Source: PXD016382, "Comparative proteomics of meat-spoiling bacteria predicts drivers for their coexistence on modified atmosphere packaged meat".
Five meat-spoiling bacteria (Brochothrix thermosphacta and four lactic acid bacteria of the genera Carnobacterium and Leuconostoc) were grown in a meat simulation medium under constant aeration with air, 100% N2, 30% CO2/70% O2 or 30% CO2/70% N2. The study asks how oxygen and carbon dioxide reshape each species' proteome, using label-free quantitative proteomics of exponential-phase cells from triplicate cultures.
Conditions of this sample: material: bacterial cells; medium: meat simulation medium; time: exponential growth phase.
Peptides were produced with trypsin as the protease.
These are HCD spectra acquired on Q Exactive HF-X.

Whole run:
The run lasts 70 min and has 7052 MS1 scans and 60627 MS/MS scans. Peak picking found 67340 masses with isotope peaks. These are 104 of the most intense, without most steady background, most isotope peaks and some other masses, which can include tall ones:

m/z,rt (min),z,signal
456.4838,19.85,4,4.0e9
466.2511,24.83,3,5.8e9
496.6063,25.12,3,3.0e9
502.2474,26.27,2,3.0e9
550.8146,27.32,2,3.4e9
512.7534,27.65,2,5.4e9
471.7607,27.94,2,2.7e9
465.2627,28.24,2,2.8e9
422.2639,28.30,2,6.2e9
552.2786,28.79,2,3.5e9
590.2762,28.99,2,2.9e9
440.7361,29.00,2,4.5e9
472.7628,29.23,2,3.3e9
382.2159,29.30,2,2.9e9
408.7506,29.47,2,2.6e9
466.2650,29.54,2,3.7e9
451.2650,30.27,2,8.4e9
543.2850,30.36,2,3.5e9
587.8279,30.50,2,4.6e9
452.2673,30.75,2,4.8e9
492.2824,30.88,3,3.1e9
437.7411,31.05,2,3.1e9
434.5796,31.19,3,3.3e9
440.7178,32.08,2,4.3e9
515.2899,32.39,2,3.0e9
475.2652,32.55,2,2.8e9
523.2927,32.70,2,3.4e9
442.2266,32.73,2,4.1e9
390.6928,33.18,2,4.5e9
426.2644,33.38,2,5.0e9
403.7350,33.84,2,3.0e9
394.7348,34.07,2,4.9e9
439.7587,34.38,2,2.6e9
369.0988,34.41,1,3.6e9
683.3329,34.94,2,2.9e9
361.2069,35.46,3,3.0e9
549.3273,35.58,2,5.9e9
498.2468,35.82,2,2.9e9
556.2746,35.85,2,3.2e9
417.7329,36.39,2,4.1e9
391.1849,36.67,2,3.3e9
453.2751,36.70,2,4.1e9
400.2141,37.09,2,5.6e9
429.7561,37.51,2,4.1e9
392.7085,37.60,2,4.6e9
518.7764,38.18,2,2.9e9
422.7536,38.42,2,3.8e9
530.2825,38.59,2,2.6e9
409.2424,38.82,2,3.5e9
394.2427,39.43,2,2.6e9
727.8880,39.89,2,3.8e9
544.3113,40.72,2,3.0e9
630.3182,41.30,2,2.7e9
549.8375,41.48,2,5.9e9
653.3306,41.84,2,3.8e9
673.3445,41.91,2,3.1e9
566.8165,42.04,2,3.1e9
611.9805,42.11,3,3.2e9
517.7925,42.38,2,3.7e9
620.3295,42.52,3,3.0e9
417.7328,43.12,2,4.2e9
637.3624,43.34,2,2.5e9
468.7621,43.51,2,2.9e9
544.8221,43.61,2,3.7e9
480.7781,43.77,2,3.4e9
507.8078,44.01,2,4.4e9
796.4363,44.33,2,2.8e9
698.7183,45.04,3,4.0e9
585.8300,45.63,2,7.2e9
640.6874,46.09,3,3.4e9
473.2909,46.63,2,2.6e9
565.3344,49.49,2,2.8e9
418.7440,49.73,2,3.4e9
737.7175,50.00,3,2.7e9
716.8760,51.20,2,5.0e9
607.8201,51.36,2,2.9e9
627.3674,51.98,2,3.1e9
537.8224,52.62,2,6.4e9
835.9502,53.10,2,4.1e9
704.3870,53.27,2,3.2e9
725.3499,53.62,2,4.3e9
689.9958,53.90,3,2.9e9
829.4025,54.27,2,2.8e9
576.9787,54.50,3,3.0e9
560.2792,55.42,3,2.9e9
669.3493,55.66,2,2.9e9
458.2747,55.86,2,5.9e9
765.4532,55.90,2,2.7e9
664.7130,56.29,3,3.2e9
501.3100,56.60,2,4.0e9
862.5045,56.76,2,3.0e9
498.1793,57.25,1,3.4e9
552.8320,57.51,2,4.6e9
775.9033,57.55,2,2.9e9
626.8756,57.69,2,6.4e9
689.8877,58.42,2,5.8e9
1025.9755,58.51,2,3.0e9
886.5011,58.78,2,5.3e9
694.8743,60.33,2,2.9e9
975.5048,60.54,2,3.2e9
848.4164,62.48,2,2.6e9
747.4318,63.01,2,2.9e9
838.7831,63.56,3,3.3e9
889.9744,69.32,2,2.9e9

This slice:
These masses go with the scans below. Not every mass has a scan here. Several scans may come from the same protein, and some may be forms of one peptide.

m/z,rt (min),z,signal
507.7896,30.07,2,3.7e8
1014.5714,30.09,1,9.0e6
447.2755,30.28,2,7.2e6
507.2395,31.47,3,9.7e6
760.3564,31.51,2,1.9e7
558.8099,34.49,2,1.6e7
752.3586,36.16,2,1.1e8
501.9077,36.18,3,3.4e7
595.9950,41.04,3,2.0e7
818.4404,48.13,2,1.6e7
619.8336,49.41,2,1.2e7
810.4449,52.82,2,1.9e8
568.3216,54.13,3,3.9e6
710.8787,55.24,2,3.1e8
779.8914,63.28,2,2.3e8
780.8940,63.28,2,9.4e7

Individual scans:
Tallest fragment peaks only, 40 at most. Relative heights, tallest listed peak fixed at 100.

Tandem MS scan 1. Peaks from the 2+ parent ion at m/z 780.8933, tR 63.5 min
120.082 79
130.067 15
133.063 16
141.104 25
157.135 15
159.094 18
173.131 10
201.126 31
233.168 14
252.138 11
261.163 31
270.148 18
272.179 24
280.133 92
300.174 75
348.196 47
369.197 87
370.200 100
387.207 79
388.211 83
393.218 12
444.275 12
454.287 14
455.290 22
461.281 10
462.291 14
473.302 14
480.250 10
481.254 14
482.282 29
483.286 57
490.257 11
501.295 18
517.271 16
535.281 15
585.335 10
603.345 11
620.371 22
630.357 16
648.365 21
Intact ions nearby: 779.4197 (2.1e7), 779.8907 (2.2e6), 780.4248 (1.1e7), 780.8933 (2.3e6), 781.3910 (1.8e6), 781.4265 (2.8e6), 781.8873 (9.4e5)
First choice: HEPIDLENAFGGFI picked at isotope +2 [60%]; else another sequence or form [40%]
From: NAD-dependent succinate-semialdehyde dehydrogenase (KIJ07_03395, A0ABS7V272), if the peptide is right
Fragment annotation:
120.082 79 imm F
130.067 15 ?
133.063 16 ?
141.104 25 ?
157.135 15 ?
159.094 18 ?
173.131 10 ?
201.126 31 ?
233.168 14 ?
252.138 11 ?
261.163 31 ?
270.148 18 ?
272.179 24 ?
280.133 92 ?
300.174 75 ?
348.196 47 ?
369.197 87 ?
370.200 100 ?
387.207 79 ?
388.211 83 ?
393.218 12 y4
444.275 12 ?
454.287 14 ?
455.290 22 ?
461.281 10 ?
462.291 14 ?
473.302 14 ?
480.250 10 ?
481.254 14 ?
482.282 29 ?
483.286 57 ?
490.257 11 ?
501.295 18 ?
517.271 16 ?
535.281 15 ?
585.335 10 ?
603.345 11 ?
620.371 22 ?
630.357 16 ?
648.365 21 ?

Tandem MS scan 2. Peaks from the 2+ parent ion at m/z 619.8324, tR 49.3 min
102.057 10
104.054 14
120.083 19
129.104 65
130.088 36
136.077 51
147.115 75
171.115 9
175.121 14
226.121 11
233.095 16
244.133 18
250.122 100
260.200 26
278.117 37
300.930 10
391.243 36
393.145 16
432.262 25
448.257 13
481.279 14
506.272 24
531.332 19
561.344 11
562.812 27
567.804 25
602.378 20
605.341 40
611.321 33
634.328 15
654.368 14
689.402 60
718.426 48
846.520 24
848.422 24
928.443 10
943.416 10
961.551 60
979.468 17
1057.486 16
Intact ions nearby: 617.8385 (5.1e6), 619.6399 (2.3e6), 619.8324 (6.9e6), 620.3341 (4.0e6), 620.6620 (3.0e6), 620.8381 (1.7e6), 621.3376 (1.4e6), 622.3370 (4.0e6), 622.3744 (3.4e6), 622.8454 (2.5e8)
First choice: NYDKIVDMLK [99%]
From: NAD-dependent succinate-semialdehyde dehydrogenase (KIJ07_03395, A0ABS7V272)
Fragment annotation:
102.057 10 ?
104.054 14 imm M
120.083 19 ?
129.104 65 y1-H2O
130.088 36 y1-NH3
136.077 51 imm Y
147.115 75 y1
171.115 9 ?
175.121 14 ?
226.121 11 ?
233.095 16 ?
244.133 18 internal-DK
250.122 100 a2
260.200 26 y2
278.117 37 b2
300.930 10 ?
391.243 36 y3
393.145 16 b3
432.262 25 ?
448.257 13 ?
481.279 14 y8++
506.272 24 y4
531.332 19 ?
561.344 11 ?
562.812 27 y9++
567.804 25 ?
602.378 20 ?
605.341 40 y5
611.321 33 prec-NH3++
634.328 15 b5
654.368 14 ?
689.402 60 ?
718.426 48 y6
846.520 24 y7
848.422 24 b7
928.443 10 ?
943.416 10 ?
961.551 60 y8
979.468 17 b8
1057.486 16 ?

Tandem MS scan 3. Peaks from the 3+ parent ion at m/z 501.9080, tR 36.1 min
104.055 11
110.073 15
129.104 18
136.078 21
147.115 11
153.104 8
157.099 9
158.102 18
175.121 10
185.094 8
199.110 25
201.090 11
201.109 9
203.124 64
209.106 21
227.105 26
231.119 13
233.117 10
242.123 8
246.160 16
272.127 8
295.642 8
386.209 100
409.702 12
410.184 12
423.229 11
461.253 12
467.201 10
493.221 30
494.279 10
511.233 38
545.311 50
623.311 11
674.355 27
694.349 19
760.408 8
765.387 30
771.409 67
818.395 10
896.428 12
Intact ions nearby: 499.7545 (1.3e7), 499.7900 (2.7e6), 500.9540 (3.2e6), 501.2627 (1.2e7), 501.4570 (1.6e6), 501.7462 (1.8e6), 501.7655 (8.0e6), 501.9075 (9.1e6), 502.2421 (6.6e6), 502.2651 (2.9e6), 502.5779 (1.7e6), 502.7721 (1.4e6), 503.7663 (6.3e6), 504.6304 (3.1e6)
First choice: HASNTPMAAEAFEK [99%]
From: NAD-dependent succinate-semialdehyde dehydrogenase (KIJ07_03395, A0ABS7V272)
Fragment annotation:
104.055 11 imm M
110.073 15 imm H
129.104 18 y1-H2O
136.078 21 ?
147.115 11 y1
153.104 8 ?
157.099 9 ?
158.102 18 ?
175.121 10 ?
185.094 8 ?
199.110 25 ?
201.090 11 ?
201.109 9 ?
203.124 64 ?
209.106 21 b2
227.105 26 ?
231.119 13 ?
233.117 10 ?
242.123 8 ?
246.160 16 ?
272.127 8 internal-AAE
295.642 8 b6-H2O++
386.209 100 ?
409.702 12 ?
410.184 12 b4
423.229 11 y3
461.253 12 ?
467.201 10 ?
493.221 30 b5-H2O
494.279 10 ?
511.233 38 b5
545.311 50 ?
623.311 11 y5
674.355 27 ?
694.349 19 y6
760.408 8 ?
765.387 30 y7
771.409 67 ?
818.395 10 ?
896.428 12 y8

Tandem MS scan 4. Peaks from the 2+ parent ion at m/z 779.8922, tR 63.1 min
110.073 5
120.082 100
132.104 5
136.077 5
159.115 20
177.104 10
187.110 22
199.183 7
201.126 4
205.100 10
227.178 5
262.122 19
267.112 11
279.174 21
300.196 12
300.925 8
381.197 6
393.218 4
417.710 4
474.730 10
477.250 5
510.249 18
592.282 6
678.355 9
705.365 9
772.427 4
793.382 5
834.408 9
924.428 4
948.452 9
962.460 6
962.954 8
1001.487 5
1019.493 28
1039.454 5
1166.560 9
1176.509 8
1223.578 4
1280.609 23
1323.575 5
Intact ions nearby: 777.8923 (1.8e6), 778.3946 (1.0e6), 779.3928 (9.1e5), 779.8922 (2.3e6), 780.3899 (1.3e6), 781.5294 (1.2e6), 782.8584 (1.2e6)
First choice: HEPIDLENAFGGFI [99%]
From: NAD-dependent succinate-semialdehyde dehydrogenase (KIJ07_03395, A0ABS7V272)
Fragment annotation:
110.073 5 imm H
120.082 100 imm F
132.104 5 y1
136.077 5 ?
159.115 20 ?
177.104 10 internal-FG-CO
187.110 22 ?
199.183 7 ?
201.126 4 ?
205.100 10 internal-FG
227.178 5 ?
262.122 19 internal-FGG
267.112 11 b2
279.174 21 y2
300.196 12 ?
300.925 8 ?
381.197 6 ?
393.218 4 y4
417.710 4 b7++
474.730 10 b8++
477.250 5 b4
510.249 18 b9++
592.282 6 b5
678.355 9 ?
705.365 9 b6
772.427 4 ?
793.382 5 ?
834.408 9 b7
924.428 4 ?
948.452 9 b8
962.460 6 ?
962.954 8 ?
1001.487 5 b9-H2O
1019.493 28 b9
1039.454 5 ?
1166.560 9 b10
1176.509 8 ?
1223.578 4 b11
1280.609 23 b12
1323.575 5 ?

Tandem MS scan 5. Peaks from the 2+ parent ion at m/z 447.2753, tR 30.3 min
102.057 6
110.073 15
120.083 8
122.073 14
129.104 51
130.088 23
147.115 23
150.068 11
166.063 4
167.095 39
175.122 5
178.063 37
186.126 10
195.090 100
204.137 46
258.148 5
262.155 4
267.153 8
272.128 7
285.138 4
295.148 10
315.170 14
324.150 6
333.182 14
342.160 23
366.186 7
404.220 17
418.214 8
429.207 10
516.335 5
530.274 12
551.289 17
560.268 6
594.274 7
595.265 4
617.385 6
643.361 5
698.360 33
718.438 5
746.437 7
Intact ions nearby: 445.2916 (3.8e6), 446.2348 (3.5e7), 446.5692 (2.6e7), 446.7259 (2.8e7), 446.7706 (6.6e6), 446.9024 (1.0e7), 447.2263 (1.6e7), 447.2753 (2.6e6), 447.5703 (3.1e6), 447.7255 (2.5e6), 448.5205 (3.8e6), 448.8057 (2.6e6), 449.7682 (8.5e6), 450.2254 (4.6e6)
First choice: RFIVTEK picked at isotope +1 [65%]; else another sequence or form [35%]
From: NAD-dependent succinate-semialdehyde dehydrogenase (KIJ07_03395, A0ABS7V272), if the peptide is right
Fragment annotation:
102.057 6 ?
110.073 15 ?
120.083 8 imm F
122.073 14 ?
129.104 51 ?
130.088 23 y1-NH3
147.115 23 y1
150.068 11 ?
166.063 4 ?
167.095 39 ?
175.122 5 ?
178.063 37 ?
186.126 10 ?
195.090 100 ?
204.137 46 ?
258.148 5 y2-H2O
262.155 4 ?
267.153 8 ?
272.128 7 ?
285.138 4 ?
295.148 10 ?
315.170 14 ?
324.150 6 ?
333.182 14 ?
342.160 23 ?
366.186 7 ?
404.220 17 ?
418.214 8 ?
429.207 10 ?
516.335 5 b4
530.274 12 ?
551.289 17 ?
560.268 6 ?
594.274 7 ?
595.265 4 ?
617.385 6 b5
643.361 5 ?
698.360 33 ?
718.438 5 ?
746.437 7 ?

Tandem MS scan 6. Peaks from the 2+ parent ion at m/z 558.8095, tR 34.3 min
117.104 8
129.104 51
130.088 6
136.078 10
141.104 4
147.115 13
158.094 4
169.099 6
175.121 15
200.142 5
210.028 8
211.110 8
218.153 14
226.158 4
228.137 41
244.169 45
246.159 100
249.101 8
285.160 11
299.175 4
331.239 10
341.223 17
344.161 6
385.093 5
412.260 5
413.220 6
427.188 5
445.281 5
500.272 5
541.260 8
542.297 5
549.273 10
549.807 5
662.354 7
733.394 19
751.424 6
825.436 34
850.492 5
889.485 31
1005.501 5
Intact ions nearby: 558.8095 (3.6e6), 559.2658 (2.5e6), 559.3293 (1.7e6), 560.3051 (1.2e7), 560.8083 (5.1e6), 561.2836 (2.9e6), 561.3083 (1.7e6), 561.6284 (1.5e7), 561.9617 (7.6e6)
First choice: VQGVALTGSER [99%]
From: NAD-dependent succinate-semialdehyde dehydrogenase (KIJ07_03395, A0ABS7V272)
Fragment annotation:
117.104 8 ?
129.104 51 ?
130.088 6 ?
136.078 10 ?
141.104 4 ?
147.115 13 ?
158.094 4 y1-NH3
169.099 6 ?
175.121 15 y1
200.142 5 a2
210.028 8 ?
211.110 8 b2-NH3
218.153 14 ?
226.158 4 ?
228.137 41 b2
244.169 45 ?
246.159 100 ?
249.101 8 ?
285.160 11 b3
299.175 4 ?
331.239 10 ?
341.223 17 internal-GVAL
344.161 6 ?
385.093 5 ?
412.260 5 ?
413.220 6 ?
427.188 5 ?
445.281 5 ?
500.272 5 y10-H2O++
541.260 8 ?
542.297 5 ?
549.273 10 y5
549.807 5 prec-H2O++
662.354 7 y6
733.394 19 y7
751.424 6 ?
825.436 34 ?
850.492 5 ?
889.485 31 y9
1005.501 5 ?

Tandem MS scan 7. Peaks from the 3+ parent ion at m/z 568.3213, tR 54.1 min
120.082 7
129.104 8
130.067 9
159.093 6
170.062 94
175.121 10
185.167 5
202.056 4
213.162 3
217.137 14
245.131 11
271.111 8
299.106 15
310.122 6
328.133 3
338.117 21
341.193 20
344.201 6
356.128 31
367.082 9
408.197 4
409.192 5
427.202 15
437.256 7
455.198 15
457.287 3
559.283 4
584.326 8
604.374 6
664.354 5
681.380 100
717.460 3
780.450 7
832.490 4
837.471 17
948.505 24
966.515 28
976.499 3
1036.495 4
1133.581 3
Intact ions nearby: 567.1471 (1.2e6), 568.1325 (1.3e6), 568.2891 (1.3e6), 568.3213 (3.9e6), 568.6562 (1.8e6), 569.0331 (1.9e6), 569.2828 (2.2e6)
First choice: PFVILDDADLSEIKK [90%]
From: NAD-dependent succinate-semialdehyde dehydrogenase (KIJ07_03395, A0ABS7V272)
Fragment annotation:
120.082 7 imm F
129.104 8 y1-H2O
130.067 9 ?
159.093 6 ?
170.062 94 ?
175.121 10 ?
185.167 5 ?
202.056 4 ?
213.162 3 ?
217.137 14 a2
245.131 11 b2
271.111 8 ?
299.106 15 ?
310.122 6 ?
328.133 3 ?
338.117 21 ?
341.193 20 ?
344.201 6 b3
356.128 31 ?
367.082 9 ?
408.197 4 ?
409.192 5 ?
427.202 15 ?
437.256 7 ?
455.198 15 ?
457.287 3 b4
559.283 4 ?
584.326 8 ?
604.374 6 y5
664.354 5 ?
681.380 100 ?
717.460 3 y6
780.450 7 ?
832.490 4 y7
837.471 17 ?
948.505 24 ?
966.515 28 ?
976.499 3 ?
1036.495 4 ?
1133.581 3 y10

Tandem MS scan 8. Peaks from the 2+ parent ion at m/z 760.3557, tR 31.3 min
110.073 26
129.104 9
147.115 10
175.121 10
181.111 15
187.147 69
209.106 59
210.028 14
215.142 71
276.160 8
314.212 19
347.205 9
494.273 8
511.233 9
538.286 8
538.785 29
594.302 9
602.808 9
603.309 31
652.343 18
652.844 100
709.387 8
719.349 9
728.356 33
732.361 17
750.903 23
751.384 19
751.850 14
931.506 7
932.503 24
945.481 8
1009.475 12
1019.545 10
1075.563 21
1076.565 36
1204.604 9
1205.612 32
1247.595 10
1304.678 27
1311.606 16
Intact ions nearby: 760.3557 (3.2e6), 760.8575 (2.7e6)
Compared with scan 3, this peptide measures about 15.99 Da heavier. Recurring here: scan 3's b2, b5 and y1.
First choice: HASNTPM[Oxidation]AAEAFEK [90%]
From: NAD-dependent succinate-semialdehyde dehydrogenase (KIJ07_03395, A0ABS7V272)
Fragment annotation:
110.073 26 imm H
129.104 9 y1-H2O
147.115 10 y1
175.121 10 ?
181.111 15 a2
187.147 69 ?
209.106 59 b2
210.028 14 ?
215.142 71 ?
276.160 8 y2
314.212 19 ?
347.205 9 ?
494.273 8 ?
511.233 9 b5
538.286 8 ?
538.785 29 ?
594.302 9 ?
602.808 9 ?
603.309 31 ?
652.343 18 ?
652.844 100 ?
709.387 8 ?
719.349 9 ?
728.356 33 prec-CH4SO++
732.361 17 ?
750.903 23 ?
751.384 19 ?
751.850 14 ?
931.506 7 ?
932.503 24 ?
945.481 8 y9-CH4SO
1009.475 12 y9
1019.545 10 ?
1075.563 21 ?
1076.565 36 ?
1204.604 9 ?
1205.612 32 ?
1247.595 10 ?
1304.678 27 ?
1311.606 16 y12

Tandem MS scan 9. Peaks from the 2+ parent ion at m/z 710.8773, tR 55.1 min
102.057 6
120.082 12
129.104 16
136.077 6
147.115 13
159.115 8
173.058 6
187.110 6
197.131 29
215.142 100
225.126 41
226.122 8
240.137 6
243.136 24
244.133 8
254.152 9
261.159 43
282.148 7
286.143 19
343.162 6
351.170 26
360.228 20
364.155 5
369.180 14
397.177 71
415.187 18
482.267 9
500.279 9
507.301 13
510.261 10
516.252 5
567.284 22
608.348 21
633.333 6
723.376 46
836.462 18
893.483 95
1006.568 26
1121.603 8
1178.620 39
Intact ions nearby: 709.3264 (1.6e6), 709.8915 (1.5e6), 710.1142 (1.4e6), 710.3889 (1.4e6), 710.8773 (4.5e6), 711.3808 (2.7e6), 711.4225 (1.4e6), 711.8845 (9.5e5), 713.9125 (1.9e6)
First choice: ELGDLGIDTFVNK [99%]
From: NAD-dependent succinate-semialdehyde dehydrogenase (KIJ07_03395, A0ABS7V272)
Fragment annotation:
102.057 6 a1
120.082 12 imm F
129.104 16 y1-H2O
136.077 6 ?
147.115 13 y1
159.115 8 ?
173.058 6 internal-GD
187.110 6 ?
197.131 29 ?
215.142 100 a2
225.126 41 b2-H2O
226.122 8 ?
240.137 6 ?
243.136 24 b2
244.133 8 y2-NH3
254.152 9 ?
261.159 43 y2
282.148 7 b3-H2O
286.143 19 internal-LGD
343.162 6 ?
351.170 26 ?
360.228 20 y3
364.155 5 internal-DTF
369.180 14 ?
397.177 71 b4-H2O
415.187 18 b4
482.267 9 ?
500.279 9 ?
507.301 13 y4
510.261 10 b5-H2O
516.252 5 ?
567.284 22 b6-H2O
608.348 21 y5
633.333 6 ?
723.376 46 y6
836.462 18 y7
893.483 95 y8
1006.568 26 y9
1121.603 8 y10
1178.620 39 y11

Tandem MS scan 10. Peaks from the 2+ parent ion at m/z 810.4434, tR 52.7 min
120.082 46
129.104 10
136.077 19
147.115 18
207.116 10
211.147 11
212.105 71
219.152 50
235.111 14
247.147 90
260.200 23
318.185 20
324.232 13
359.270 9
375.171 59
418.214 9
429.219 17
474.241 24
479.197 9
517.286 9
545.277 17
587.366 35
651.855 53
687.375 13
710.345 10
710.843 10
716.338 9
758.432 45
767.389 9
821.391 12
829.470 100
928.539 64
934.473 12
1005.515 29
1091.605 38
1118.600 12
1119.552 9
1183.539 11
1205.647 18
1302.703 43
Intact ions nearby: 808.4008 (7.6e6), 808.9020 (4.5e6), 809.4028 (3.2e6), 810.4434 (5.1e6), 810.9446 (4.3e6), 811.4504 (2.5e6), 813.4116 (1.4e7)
First choice: VFAPNYVAGNPMVLK [99%]
From: NAD-dependent succinate-semialdehyde dehydrogenase (KIJ07_03395, A0ABS7V272)
Fragment annotation:
120.082 46 imm F
129.104 10 y1-H2O
136.077 19 imm Y
147.115 18 y1
207.116 10 ?
211.147 11 ?
212.105 71 internal-PN
219.152 50 a2
235.111 14 ?
247.147 90 b2
260.200 23 y2
318.185 20 b3
324.232 13 ?
359.270 9 y3
375.171 59 internal-PNY
418.214 9 ?
429.219 17 ?
474.241 24 internal-PNYV
479.197 9 ?
517.286 9 ?
545.277 17 internal-PNYVA
587.366 35 y5
651.855 53 y12++
687.375 13 y13++
710.345 10 ?
710.843 10 ?
716.338 9 ?
758.432 45 y7
767.389 9 ?
821.391 12 ?
829.470 100 y8
928.539 64 y9
934.473 12 ?
1005.515 29 ?
1091.605 38 y10
1118.600 12 ?
1119.552 9 ?
1183.539 11 ?
1205.647 18 y11
1302.703 43 y12

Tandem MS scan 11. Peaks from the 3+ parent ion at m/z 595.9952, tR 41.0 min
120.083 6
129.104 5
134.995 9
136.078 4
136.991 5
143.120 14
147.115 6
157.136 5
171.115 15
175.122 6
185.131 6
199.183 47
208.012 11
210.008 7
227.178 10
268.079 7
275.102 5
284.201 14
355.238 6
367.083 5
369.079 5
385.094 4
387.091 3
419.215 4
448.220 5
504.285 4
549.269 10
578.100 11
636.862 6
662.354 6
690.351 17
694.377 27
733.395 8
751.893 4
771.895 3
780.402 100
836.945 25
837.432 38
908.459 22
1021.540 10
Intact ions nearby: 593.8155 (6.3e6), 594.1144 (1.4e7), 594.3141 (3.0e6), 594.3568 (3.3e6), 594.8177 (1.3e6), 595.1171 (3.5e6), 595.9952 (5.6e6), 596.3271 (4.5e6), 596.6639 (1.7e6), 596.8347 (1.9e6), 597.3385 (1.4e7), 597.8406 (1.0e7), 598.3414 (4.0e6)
Relative to scan 6, this peptide measures about 669.36 Da heavier. Shared peaks include that scan's y1, y5, y6 and y7.
First choice: IIGDDRVQGVALTGSER [99%]
From: NAD-dependent succinate-semialdehyde dehydrogenase (KIJ07_03395, A0ABS7V272)
Fragment annotation:
120.083 6 ?
129.104 5 ?
134.995 9 ?
136.078 4 ?
136.991 5 ?
143.120 14 internal-IG-CO
147.115 6 ?
157.136 5 internal-AL-CO
171.115 15 internal-IG
175.122 6 y1
185.131 6 internal-AL
199.183 47 a2
208.012 11 ?
210.008 7 ?
227.178 10 b2
268.079 7 ?
275.102 5 ?
284.201 14 b3
355.238 6 ?
367.083 5 ?
369.079 5 ?
385.094 4 ?
387.091 3 ?
419.215 4 ?
448.220 5 y4
504.285 4 ?
549.269 10 y5
578.100 11 ?
636.862 6 y12++
662.354 6 y6
690.351 17 ?
694.377 27 y13++
733.395 8 y7
751.893 4 y14++
771.895 3 y15-NH3++
780.402 100 y15++
836.945 25 y16++
837.432 38 ?
908.459 22 ?
1021.540 10 ?

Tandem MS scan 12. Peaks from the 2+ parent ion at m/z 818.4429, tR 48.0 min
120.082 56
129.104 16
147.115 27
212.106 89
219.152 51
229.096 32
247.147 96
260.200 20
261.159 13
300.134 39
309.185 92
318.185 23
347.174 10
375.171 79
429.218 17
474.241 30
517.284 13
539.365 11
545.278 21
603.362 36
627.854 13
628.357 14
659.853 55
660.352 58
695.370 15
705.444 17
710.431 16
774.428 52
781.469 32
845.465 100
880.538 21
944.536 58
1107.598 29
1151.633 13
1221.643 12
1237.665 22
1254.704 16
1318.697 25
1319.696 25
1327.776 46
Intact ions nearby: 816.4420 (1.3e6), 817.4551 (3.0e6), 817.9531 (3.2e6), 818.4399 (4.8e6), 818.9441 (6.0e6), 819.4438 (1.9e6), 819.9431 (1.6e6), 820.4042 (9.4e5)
Compared with scan 10, the neutral mass is about 16.00 Da heavier. The peaks in common include scan 10's b2, b3, y1 and y2. Shifted by that mass: that scan's y5 to 603.362, y7 to 774.428, y8 to 845.465, y9 to 944.536, y10 to 1107.598.
First choice: VFAPNYVAGNPM[Oxidation]VLK [99%]
From: NAD-dependent succinate-semialdehyde dehydrogenase (KIJ07_03395, A0ABS7V272)
Fragment annotation:
120.082 56 imm F
129.104 16 y1-H2O
147.115 27 y1
212.106 89 internal-PN
219.152 51 a2
229.096 32 ?
247.147 96 b2
260.200 20 y2
261.159 13 ?
300.134 39 ?
309.185 92 ?
318.185 23 b3
347.174 10 ?
375.171 79 internal-PNY
429.218 17 ?
474.241 30 internal-PNYV
517.284 13 ?
539.365 11 y5-CH4SO
545.278 21 internal-PNYVA
603.362 36 y5
627.854 13 y12-CH4SO++
628.357 14 y12-CH4SO++ isotope
659.853 55 y12++
660.352 58 y12++ isotope
695.370 15 y13++
705.444 17 ?
710.431 16 y7-CH4SO
774.428 52 y7
781.469 32 y8-CH4SO
845.465 100 y8
880.538 21 y9-CH4SO
944.536 58 y9
1107.598 29 y10
1151.633 13 ?
1221.643 12 y11
1237.665 22 ?
1254.704 16 y12-CH4SO
1318.697 25 y12
1319.696 25 y12 isotope
1327.776 46 ?

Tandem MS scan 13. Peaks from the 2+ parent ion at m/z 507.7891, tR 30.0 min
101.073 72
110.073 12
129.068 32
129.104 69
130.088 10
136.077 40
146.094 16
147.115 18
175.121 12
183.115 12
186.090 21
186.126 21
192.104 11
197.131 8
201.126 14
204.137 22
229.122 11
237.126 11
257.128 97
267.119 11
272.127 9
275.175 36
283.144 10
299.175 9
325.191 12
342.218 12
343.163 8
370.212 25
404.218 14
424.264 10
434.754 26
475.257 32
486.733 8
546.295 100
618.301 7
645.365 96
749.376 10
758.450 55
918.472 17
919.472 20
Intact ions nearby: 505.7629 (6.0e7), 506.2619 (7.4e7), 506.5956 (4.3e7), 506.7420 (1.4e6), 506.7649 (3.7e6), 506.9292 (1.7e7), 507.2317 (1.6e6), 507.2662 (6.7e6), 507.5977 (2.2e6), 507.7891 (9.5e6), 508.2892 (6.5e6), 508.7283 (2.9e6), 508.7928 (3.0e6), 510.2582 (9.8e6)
First choice: AGQLVAAEAGK [99%]
From: NAD-dependent succinate-semialdehyde dehydrogenase (KIJ07_03395, A0ABS7V272)
Fragment annotation:
101.073 72 a2
110.073 12 ?
129.068 32 b2
129.104 69 y1-H2O
130.088 10 y1-NH3
136.077 40 ?
146.094 16 ?
147.115 18 y1
175.121 12 ?
183.115 12 ?
186.090 21 internal-GQ
186.126 21 y2-H2O
192.104 11 ?
197.131 8 ?
201.126 14 ?
204.137 22 y2
229.122 11 ?
237.126 11 ?
257.128 97 b3
267.119 11 ?
272.127 9 internal-AAE
275.175 36 y3
283.144 10 ?
299.175 9 internal-GQL
325.191 12 ?
342.218 12 a4
343.163 8 internal-AAEA
370.212 25 b4
404.218 14 y4
424.264 10 ?
434.754 26 y9-H2O++
475.257 32 y5
486.733 8 ?
546.295 100 y6
618.301 7 ?
645.365 96 y7
749.376 10 ?
758.450 55 y8
918.472 17 ?
919.472 20 ?

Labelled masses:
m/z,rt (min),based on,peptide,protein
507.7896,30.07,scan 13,AGQLVAAEAGK,NAD-dependent succinate-semialdehyde dehydrogenase (A0ABS7V272)
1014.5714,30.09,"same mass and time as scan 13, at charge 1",AGQLVAAEAGK,NAD-dependent succinate-semialdehyde dehydrogenase (A0ABS7V272)
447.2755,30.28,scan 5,RFIVTEK picked at isotope +1 (uncertain),"NAD-dependent succinate-semialdehyde dehydrogenase (A0ABS7V272), if the peptide is right"
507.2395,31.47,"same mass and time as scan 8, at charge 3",HASNTPM[Oxidation]AAEAFEK,NAD-dependent succinate-semialdehyde dehydrogenase (A0ABS7V272)
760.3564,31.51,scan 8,HASNTPM[Oxidation]AAEAFEK,NAD-dependent succinate-semialdehyde dehydrogenase (A0ABS7V272)
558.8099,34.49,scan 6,VQGVALTGSER,NAD-dependent succinate-semialdehyde dehydrogenase (A0ABS7V272)
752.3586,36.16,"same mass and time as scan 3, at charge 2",HASNTPMAAEAFEK,NAD-dependent succinate-semialdehyde dehydrogenase (A0ABS7V272)
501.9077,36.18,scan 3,HASNTPMAAEAFEK,NAD-dependent succinate-semialdehyde dehydrogenase (A0ABS7V272)
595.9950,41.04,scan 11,IIGDDRVQGVALTGSER,NAD-dependent succinate-semialdehyde dehydrogenase (A0ABS7V272)
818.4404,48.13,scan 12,VFAPNYVAGNPM[Oxidation]VLK,NAD-dependent succinate-semialdehyde dehydrogenase (A0ABS7V272)
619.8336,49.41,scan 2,NYDKIVDMLK,NAD-dependent succinate-semialdehyde dehydrogenase (A0ABS7V272)
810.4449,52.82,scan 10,VFAPNYVAGNPMVLK,NAD-dependent succinate-semialdehyde dehydrogenase (A0ABS7V272)
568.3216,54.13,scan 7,PFVILDDADLSEIKK,NAD-dependent succinate-semialdehyde dehydrogenase (A0ABS7V272)
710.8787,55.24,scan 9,ELGDLGIDTFVNK,NAD-dependent succinate-semialdehyde dehydrogenase (A0ABS7V272)
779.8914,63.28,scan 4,HEPIDLENAFGGFI,NAD-dependent succinate-semialdehyde dehydrogenase (A0ABS7V272)
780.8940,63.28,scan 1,HEPIDLENAFGGFI picked at isotope +2 (uncertain),"NAD-dependent succinate-semialdehyde dehydrogenase (A0ABS7V272), if the peptide is right"

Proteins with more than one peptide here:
- Scans 2, 3, 4, 6, 7, 8, 9, 10, 11, 12 and 13: 9 peptides of NAD-dependent succinate-semialdehyde dehydrogenase (KIJ07_03395, A0ABS7V272). These scans cover residues 140-168, 193-220, 234-248, 274-283, 436-448 and 455-468 of its 468 residues. Scans 1 and 5 may belong here too.